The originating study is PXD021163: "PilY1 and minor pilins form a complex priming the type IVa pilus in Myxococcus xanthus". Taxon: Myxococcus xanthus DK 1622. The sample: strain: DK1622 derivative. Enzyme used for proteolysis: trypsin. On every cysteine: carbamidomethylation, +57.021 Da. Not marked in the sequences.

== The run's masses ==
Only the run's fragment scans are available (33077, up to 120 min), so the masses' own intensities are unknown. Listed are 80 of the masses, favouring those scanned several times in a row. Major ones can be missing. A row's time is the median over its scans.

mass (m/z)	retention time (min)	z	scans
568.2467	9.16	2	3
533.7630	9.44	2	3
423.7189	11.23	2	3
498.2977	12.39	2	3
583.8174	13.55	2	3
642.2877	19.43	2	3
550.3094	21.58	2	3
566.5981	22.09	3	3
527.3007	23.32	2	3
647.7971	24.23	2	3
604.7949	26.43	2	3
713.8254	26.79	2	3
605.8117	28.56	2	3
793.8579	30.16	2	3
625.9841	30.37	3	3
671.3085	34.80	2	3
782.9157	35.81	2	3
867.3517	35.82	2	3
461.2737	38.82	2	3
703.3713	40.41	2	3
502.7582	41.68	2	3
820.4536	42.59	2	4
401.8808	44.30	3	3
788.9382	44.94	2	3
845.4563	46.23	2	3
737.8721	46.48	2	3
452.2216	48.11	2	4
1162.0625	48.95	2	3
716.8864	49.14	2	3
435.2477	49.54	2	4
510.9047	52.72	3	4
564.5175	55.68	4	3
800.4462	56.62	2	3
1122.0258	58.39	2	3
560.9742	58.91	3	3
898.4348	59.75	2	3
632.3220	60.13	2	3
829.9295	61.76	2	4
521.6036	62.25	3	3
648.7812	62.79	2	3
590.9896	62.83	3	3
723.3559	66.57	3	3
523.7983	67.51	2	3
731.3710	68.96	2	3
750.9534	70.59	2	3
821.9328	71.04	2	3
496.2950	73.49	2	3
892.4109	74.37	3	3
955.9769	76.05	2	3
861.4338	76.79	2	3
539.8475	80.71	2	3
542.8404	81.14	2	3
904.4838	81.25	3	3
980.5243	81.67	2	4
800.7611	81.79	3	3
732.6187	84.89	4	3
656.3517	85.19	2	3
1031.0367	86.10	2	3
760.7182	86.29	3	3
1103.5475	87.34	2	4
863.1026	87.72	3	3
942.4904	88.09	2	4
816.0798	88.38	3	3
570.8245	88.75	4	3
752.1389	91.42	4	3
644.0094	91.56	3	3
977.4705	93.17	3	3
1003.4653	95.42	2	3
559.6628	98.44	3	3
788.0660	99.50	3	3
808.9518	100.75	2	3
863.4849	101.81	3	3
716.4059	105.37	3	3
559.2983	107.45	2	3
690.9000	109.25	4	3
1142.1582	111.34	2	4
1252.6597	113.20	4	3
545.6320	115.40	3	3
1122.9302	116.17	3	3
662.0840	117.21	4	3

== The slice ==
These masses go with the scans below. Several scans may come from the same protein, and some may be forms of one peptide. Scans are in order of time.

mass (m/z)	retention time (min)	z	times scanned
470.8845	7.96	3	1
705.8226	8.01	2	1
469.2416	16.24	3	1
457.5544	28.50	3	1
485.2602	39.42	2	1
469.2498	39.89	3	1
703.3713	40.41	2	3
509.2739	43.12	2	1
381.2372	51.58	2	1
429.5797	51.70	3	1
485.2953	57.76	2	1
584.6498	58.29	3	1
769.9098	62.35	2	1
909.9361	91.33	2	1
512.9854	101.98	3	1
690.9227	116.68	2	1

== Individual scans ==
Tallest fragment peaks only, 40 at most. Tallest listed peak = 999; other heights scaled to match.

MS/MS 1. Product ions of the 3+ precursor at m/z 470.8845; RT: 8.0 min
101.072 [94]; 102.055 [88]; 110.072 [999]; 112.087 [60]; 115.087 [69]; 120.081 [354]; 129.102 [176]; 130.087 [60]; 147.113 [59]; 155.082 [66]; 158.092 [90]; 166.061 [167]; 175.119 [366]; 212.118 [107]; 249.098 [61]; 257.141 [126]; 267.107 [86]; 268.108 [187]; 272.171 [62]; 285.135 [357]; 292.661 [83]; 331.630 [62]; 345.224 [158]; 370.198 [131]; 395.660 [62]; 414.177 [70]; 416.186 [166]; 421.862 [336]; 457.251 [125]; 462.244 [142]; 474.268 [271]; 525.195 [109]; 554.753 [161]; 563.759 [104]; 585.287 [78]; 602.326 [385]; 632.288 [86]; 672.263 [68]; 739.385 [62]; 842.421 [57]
Matched peaks:
imm Q 101.07
imm E 102.06
imm H 110.07
imm R-NH3 112.09
imm F 120.08
y1-NH3 158.09
y1 175.12
internal-HE-H2O 249.10
a2 257.14
internal-HE 267.11
b2 285.14
y5-H2O²⁺ 292.66
y3 345.22
y6²⁺ 370.20
b3 414.18
y10³⁺ 421.86
y4 474.27
internal-HEEE 525.20
y9-H2O²⁺ 554.75
y9²⁺ 563.76
y5 602.33
y10²⁺ 632.29
b5 672.26
y6 739.39
Peptide: FHEEEHQEAVR
Estimated confidence: 99%

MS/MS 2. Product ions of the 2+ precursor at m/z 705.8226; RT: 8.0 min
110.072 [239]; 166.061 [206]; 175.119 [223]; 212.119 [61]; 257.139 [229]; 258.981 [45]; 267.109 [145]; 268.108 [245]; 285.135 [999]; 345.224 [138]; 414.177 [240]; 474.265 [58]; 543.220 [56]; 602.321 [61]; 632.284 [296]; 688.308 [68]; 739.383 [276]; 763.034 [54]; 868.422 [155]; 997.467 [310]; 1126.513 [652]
Same neutral mass as scan 1, at another charge and at about the same time. Recurring here: scan 1's b2, b3, y1, y3, y4, y5, y6 and y10²⁺.
Matched peaks:
imm H 110.07
y1 175.12
a2 257.14
internal-HE 267.11
b2 285.14
y3 345.22
b3 414.18
y4 474.27
b4 543.22
y5 602.32
y10²⁺ 632.28
y6 739.38
y7 868.42
y8 997.47
y9 1126.51
Peptide: FHEEEHQEAVR
Estimated confidence: 99%

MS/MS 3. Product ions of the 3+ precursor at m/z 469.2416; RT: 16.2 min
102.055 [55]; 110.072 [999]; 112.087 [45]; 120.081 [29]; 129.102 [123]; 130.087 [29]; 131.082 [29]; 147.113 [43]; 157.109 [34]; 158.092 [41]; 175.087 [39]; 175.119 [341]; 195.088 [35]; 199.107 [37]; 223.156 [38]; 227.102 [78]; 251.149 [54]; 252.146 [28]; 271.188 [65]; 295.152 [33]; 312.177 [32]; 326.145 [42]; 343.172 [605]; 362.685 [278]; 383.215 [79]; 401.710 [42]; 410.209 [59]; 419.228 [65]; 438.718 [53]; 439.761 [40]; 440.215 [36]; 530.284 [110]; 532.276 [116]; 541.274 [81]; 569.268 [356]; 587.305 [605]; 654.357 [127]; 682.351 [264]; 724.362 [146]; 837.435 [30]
Matched peaks:
imm E 102.06
imm H 110.07
imm R-NH3 112.09
imm F 120.08
y1-H2O 157.11
y1-NH3 158.09
y1 175.12
internal-HG 195.09
internal-PE-CO 199.11
internal-LH-CO 223.16
internal-PE 227.10
internal-LH 251.15
y2-NH3 295.15
y2 312.18
b3-NH3 326.15
b3 343.17
y6²⁺ 362.69
y3 383.22
b7²⁺ 410.21
y7²⁺ 419.23
b8²⁺ 438.72
y4 530.28
y9²⁺ 532.28
a5 541.27
b5 569.27
y5 587.31
a6 654.36
b6 682.35
y6 724.36
Peptide: RADPELHGFAHR
Estimated confidence: 99%

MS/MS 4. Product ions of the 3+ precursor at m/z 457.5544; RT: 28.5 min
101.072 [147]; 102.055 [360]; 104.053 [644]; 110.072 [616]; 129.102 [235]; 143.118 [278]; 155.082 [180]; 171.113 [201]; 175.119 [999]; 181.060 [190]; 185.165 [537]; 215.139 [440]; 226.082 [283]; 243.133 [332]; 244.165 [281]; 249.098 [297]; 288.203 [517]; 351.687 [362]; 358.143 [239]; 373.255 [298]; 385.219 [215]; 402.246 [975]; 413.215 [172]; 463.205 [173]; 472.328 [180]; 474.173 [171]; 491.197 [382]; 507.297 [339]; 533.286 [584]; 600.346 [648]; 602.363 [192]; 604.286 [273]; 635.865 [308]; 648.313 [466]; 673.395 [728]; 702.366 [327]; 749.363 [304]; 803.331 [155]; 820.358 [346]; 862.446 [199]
Matched peaks:
imm Q 101.07
a1 102.06
imm M 104.05
imm H 110.07
y1 175.12
internal-LT 215.14
b2-H2O 226.08
y2 288.20
y3-NH3 385.22
y3 402.25
b4-H2O 491.20
y4 533.29
b5-H2O 604.29
y5 648.31
y6 749.36
b7-H2O 820.36
y7 862.45
Peptide: ENQHLTDMNLR
Estimated confidence: 99%

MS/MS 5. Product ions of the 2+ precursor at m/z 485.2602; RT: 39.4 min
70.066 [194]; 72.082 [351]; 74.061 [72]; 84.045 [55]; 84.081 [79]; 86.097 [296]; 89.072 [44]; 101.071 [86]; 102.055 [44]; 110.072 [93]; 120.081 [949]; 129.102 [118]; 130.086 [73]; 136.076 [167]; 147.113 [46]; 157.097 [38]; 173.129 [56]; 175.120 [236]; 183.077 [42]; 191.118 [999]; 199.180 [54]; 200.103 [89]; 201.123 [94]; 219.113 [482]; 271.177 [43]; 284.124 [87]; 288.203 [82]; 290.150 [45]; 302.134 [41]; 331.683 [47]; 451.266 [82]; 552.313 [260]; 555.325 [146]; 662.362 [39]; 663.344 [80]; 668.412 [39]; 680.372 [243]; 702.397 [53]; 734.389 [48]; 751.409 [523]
Matched peaks:
imm T 74.06
imm Q-NH3 84.05
imm L/I 86.10
imm Q 101.07
imm F 120.08
imm Y 136.08
y1 175.12
a2 191.12
internal-AQ 200.10
b2 219.11
y2-NH3 271.18
y2 288.20
b3 290.15
y5-H2O²⁺ 331.68
y3 451.27
y4 552.31
y5-H2O 662.36
y5-NH3 663.34
y5 680.37
y6-NH3 734.39
y6 751.41
Peptide: AFAQTYLR
Estimated confidence: 99%

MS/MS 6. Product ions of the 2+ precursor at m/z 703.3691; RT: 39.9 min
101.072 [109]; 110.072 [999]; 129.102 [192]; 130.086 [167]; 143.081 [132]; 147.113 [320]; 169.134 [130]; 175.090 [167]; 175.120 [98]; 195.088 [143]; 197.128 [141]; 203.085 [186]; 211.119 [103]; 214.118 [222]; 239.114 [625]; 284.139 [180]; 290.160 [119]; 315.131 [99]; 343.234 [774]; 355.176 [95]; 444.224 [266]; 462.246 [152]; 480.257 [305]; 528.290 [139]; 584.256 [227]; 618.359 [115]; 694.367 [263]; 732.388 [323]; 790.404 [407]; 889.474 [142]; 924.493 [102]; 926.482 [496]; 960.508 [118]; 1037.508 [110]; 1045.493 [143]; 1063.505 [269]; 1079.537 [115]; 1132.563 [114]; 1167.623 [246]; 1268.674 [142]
Matched peaks:
imm Q 101.07
imm H 110.07
y1-H2O 129.10
y1-NH3 130.09
y1 147.11
internal-PV-CO 169.13
internal-PV 197.13
a2 211.12
b2 239.11
y3 343.23
b4-H2O 462.25
b4 480.26
internal-PEELD 584.26
precursor-H2O²⁺ 694.37
y8 926.48
y9-NH3 1037.51
b9-H2O 1045.49
b9 1063.51
y10 1167.62
y11 1268.67
Peptide: HTLQPEELDPVK
Estimated confidence: 90%

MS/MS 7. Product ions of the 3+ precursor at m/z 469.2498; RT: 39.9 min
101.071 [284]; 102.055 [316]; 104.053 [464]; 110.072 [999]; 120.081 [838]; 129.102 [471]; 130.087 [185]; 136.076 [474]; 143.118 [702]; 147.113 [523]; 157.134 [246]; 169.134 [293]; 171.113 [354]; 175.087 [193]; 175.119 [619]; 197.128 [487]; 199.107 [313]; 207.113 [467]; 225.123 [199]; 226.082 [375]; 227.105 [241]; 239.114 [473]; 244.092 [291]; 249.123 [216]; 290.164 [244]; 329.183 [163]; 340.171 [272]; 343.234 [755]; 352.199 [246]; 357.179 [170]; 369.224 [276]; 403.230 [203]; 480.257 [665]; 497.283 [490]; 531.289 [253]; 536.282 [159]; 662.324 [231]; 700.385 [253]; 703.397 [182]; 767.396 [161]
The same neutral mass as scan 6, in a different charge state and at about the same time. Shared peaks include that scan's b2, b4, y1 and y3.
Matched peaks:
imm Q 101.07
imm E 102.06
imm H 110.07
y1-H2O 129.10
y1-NH3 130.09
y1 147.11
b2 239.11
y3 343.23
b3 352.20
b4 480.26
y6 700.39
Peptide: HTLQPEELDPVK
Estimated confidence: 99%

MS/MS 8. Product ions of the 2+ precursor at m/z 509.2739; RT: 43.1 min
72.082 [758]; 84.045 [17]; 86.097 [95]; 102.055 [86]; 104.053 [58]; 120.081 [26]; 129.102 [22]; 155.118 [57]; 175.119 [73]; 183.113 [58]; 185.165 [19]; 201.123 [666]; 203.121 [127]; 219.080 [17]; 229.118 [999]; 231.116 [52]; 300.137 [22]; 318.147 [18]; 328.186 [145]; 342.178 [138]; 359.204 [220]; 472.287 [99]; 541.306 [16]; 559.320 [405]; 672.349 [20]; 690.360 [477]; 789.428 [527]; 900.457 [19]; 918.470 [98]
Matched peaks:
imm V 72.08
imm E-H2O 84.05
imm L/I 86.10
imm E 102.06
imm M 104.05
y1 175.12
a2 201.12
internal-VM-CO 203.12
internal-MS 219.08
b2 229.12
internal-VM 231.12
internal-VMS-H2O 300.14
internal-VMS 318.15
b3 328.19
y3-NH3 342.18
y3 359.20
y4 472.29
y5-H2O 541.31
y5 559.32
y6-H2O 672.35
y6 690.36
y7 789.43
y8-H2O 900.46
y8 918.47
Peptide: VEVMSLPSR
Estimated confidence: 99%

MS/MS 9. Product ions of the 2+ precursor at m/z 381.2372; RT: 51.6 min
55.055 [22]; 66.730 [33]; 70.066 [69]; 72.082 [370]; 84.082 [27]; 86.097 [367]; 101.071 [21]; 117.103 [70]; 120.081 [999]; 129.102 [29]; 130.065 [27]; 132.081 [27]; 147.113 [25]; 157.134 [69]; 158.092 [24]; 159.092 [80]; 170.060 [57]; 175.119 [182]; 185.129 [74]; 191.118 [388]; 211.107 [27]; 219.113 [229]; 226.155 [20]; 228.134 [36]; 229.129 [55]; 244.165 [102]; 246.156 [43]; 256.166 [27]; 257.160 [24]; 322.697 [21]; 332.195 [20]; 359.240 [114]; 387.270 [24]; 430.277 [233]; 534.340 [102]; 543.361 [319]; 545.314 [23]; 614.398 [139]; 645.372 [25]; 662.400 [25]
Matched peaks:
imm L/I 86.10
imm F 120.08
internal-AL-CO 157.13
y1-NH3 158.09
y1 175.12
internal-AL 185.13
a2 191.12
b2 219.11
y2-NH3 229.13
y2 246.16
internal-ALA 256.17
b3 332.20
y3 359.24
y4 430.28
y5 543.36
y6 614.40
Peptide: FALAIAR
Estimated confidence: 99%

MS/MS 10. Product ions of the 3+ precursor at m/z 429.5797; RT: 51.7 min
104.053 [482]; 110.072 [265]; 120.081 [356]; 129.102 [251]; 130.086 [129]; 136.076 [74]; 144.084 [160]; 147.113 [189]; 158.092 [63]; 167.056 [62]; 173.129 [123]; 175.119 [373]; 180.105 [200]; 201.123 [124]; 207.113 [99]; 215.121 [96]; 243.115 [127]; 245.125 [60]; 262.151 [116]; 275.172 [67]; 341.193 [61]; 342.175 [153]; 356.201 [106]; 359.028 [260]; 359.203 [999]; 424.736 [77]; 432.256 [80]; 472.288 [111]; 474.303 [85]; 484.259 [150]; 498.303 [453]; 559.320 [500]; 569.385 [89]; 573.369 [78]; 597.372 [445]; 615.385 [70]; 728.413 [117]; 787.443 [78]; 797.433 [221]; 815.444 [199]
Against scan 8, the neutral mass is about 269.18 Da heavier. Recurring here: that scan's y1, y3, y4 and y5. Shifted by that mass: scan 8's b2 to 498.30 (b4 here), b3 to 597.37 (b5 here).
Matched peaks:
imm M 104.05
y1-NH3 158.09
internal-SL-CO 173.13
y1 175.12
y3²⁺ 180.11
internal-SL 201.12
y2-NH3 245.13
y2 262.15
y3-H2O 341.19
y3-NH3 342.18
y3 359.20
y4 472.29
b4 498.30
y5 559.32
b5 597.37
b6 728.41
b7-H2O 797.43
b7 815.44
Peptide: LRVEVMSLPSR
Estimated confidence: 99%

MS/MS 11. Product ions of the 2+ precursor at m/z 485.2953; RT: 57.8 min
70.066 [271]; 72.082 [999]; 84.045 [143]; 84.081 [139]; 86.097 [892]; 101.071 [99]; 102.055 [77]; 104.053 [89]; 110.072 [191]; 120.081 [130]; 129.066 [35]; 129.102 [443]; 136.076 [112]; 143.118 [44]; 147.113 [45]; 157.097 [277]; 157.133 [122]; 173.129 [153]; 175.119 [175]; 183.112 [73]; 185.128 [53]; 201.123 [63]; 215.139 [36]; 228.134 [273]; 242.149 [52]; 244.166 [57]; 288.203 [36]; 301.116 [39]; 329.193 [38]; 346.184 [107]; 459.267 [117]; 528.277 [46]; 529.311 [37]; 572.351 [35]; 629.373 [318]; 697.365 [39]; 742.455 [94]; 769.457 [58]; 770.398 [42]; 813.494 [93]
Matched peaks:
imm V 72.08
imm L/I 86.10
a2 129.10
b2 157.10
internal-AL-CO 157.13
y1 175.12
internal-AL 185.13
b3 228.13
internal-ALG 242.15
y3 346.18
y4 459.27
y5 572.35
y6 629.37
y7 742.46
y8 813.49
Peptide: GVALGLLGNR
Estimated confidence: 99%

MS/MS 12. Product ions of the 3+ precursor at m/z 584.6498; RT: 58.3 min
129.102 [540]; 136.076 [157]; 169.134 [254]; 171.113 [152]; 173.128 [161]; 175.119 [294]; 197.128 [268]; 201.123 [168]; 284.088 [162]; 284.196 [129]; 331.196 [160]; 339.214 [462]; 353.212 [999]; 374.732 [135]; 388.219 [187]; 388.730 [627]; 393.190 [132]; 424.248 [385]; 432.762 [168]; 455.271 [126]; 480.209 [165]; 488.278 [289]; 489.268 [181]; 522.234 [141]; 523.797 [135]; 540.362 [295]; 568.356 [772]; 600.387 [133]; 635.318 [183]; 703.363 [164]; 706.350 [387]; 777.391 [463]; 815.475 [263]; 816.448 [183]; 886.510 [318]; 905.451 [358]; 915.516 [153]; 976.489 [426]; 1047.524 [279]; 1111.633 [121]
Matched peaks:
y1 175.12
b7²⁺ 353.21
b8²⁺ 388.73
y3 393.19
b9²⁺ 424.25
b5 455.27
b10²⁺ 488.28
y4 522.23
b11²⁺ 523.80
a6 540.36
b6 568.36
y5 635.32
y6 706.35
y7 777.39
y8 905.45
y9 976.49
y10 1047.52
Peptide: GRLGAIHAAQAALESMR
Estimated confidence: 99%
Further peaks fit a co-eluting peptide: IGIASQALGIAR/2 at m/z 585.35, with b2 171.11, b3 284.20, y6 600.39, y8 815.48, y9 886.51

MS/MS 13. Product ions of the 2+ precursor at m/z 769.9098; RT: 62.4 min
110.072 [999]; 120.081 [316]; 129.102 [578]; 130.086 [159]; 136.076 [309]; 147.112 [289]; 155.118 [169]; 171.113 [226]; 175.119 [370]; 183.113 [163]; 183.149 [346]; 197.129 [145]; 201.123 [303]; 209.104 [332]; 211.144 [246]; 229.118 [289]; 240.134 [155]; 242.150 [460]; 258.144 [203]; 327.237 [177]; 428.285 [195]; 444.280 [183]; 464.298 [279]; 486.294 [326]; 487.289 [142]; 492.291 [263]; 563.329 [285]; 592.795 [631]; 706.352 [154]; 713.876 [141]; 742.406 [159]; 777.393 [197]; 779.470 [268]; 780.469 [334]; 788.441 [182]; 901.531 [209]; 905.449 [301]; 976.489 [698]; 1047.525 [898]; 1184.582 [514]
Relative to scan 12, the neutral mass is about 213.12 Da lighter. Recurring here: scan 12's y1, y6, y7, y8, y9 and y10. Moved by the same mass: scan 12's b5 to 242.15 (b3 here).
Matched peaks:
imm H 110.07
b2 171.11
y1 175.12
internal-HA 209.10
b3 242.15
a5 464.30
b5 492.29
b6 563.33
y11²⁺ 592.80
y6 706.35
y7 777.39
y8 905.45
y9 976.49
y10 1047.53
y11 1184.58
Peptide: LGAIHAAQAALESMR
Estimated confidence: 99%

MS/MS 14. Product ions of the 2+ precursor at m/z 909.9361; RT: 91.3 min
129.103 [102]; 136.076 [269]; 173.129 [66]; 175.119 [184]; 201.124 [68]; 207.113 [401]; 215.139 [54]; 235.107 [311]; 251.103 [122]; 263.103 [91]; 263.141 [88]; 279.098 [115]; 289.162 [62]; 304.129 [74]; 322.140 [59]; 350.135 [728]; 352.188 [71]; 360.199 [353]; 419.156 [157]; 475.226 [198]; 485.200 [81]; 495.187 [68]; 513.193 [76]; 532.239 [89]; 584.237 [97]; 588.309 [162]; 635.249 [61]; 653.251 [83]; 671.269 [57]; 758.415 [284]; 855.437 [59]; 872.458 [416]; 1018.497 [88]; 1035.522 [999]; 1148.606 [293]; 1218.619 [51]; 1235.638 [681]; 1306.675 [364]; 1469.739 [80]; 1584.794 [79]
Matched peaks:
imm Y 136.08
internal-SI-CO 173.13
y1 175.12
internal-SI 201.12
a2 207.11
b2 235.11
internal-DY-CO 251.10
internal-FD 263.10
internal-DY 279.10
y2 289.16
a3 322.14
b3 350.14
y3 360.20
y4 475.23
a4 485.20
b4-H2O 495.19
b4 513.19
b5 584.24
y5 588.31
b6-H2O 653.25
b6 671.27
y7 758.42
y8-NH3 855.44
y8 872.46
y9-NH3 1018.50
y9 1035.52
y10 1148.61
y11-NH3 1218.62
y11 1235.64
y12 1306.68
y13 1469.74
Peptide: SFDYASIYNGLLDANR
Estimated confidence: 99%

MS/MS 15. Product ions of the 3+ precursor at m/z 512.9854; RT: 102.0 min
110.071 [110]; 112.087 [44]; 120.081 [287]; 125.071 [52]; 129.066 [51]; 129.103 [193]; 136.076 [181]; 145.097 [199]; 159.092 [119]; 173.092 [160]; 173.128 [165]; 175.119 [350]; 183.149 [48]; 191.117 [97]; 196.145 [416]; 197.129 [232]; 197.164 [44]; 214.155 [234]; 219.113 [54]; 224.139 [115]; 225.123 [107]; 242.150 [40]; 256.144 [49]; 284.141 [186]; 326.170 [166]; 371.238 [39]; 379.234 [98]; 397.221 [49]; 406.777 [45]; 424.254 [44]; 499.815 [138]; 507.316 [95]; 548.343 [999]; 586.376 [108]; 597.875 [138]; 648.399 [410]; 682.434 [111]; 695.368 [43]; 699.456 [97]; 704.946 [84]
Matched peaks:
imm R-NH3 112.09
imm W 159.09
y1 175.12
internal-VP 197.13
a2 214.16
b2-H2O 224.14
b2-NH3 225.12
b2 242.15
internal-PW-CO 256.14
internal-PW 284.14
b3-NH3 326.17
internal-PWL 397.22
y7²⁺ 406.78
b4-H2O 424.25
y8²⁺ 499.82
y9²⁺ 548.34
y5 586.38
y10²⁺ 597.88
y11²⁺ 648.40
y6-NH3 682.43
y6 699.46
y12²⁺ 704.95
Peptide: QLTVPWLLALARR
Estimated confidence: 99%

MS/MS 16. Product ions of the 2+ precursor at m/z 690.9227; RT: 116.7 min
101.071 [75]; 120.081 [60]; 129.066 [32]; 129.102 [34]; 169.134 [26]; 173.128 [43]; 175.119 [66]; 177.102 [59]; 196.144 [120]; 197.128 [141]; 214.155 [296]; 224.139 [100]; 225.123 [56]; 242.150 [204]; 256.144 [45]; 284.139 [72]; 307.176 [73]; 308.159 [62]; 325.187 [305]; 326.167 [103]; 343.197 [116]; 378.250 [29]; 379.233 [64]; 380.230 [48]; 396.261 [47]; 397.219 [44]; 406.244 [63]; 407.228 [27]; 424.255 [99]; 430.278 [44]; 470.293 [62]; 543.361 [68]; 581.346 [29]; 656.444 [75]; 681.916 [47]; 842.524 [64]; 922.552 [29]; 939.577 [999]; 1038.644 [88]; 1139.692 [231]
Relative to scan 15, the neutral mass is about 156.10 Da lighter. The peaks in common include scan 15's b2 and y1. Shifted by that mass, divided by the ion's charge: scan 15's y5 to 430.28 (y4 here), y6 to 543.36 (y5 here), y9²⁺ to 470.29 (y8²⁺ here).
Matched peaks:
a1 101.07
internal-VP-CO 169.13
y1 175.12
internal-VP 197.13
a2 214.16
b2-H2O 224.14
b2-NH3 225.12
b2 242.15
internal-PW-CO 256.14
internal-PW 284.14
b3-H2O 325.19
b3-NH3 326.17
b3 343.20
b4-H2O 424.26
y4 430.28
y8²⁺ 470.29
y5 543.36
internal-PWLLA 581.35
y6 656.44
precursor-H2O²⁺ 681.92
y7 842.52
y8-NH3 922.55
y8 939.58
y9 1038.64
y10 1139.69
Peptide: QLTVPWLLALAR
Estimated confidence: 99%

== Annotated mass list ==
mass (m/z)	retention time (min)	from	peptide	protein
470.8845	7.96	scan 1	FHEEEHQEAVR	Na+/H+ antiporter (Q1D257)
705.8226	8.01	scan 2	FHEEEHQEAVR	Na+/H+ antiporter (Q1D257)
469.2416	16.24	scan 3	RADPELHGFAHR	Uncharacterized protein (Q1DFZ6)
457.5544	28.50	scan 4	ENQHLTDMNLR	NADH dehydrogenase I, M subunit (Q1DDD2)
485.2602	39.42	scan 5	AFAQTYLR	Uncharacterized protein (Q1DFZ6)
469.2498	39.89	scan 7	HTLQPEELDPVK	Uncharacterized protein (Q1DFZ6)
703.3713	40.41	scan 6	HTLQPEELDPVK	Uncharacterized protein (Q1DFZ6)
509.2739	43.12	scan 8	VEVMSLPSR	NADH dehydrogenase I, M subunit (Q1DDD2)
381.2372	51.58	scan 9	FALAIAR	Uncharacterized protein (Q1DFZ6)
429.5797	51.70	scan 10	LRVEVMSLPSR	NADH dehydrogenase I, M subunit (Q1DDD2)
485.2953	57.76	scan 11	GVALGLLGNR	Uncharacterized protein (Q1DFZ6)
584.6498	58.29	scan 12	GRLGAIHAAQAALESMR	Na+/H+ antiporter (Q1D257)
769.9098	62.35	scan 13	LGAIHAAQAALESMR	Na+/H+ antiporter (Q1D257)
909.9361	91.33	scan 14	SFDYASIYNGLLDANR	NADH dehydrogenase I, M subunit (Q1DDD2)
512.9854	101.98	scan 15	QLTVPWLLALARR	Uncharacterized protein (Q1DFZ6)
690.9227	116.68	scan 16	QLTVPWLLALAR	Uncharacterized protein (Q1DFZ6)

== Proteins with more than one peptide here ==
- Scans 1, 2, 12 and 13: 3 peptides of Na+/H+ antiporter (MXAN_5112, Q1D257). These scans cover residues 412-428 and 466-476 of its 536 residues.
- Scans 3, 5, 6, 7, 9, 11, 15 and 16: 7 peptides of Uncharacterized protein (MXAN_0144, Q1DFZ6). These scans cover residues 538-547, 554-577, 616-623, 669-675 and 718-729 of its 910 residues.
- Scans 4, 8, 10 and 14: 4 peptides of NADH dehydrogenase I, M subunit (MXAN_1081, Q1DDD2). These scans cover residues 198-213, 483-493 and 544-554 of its 577 residues.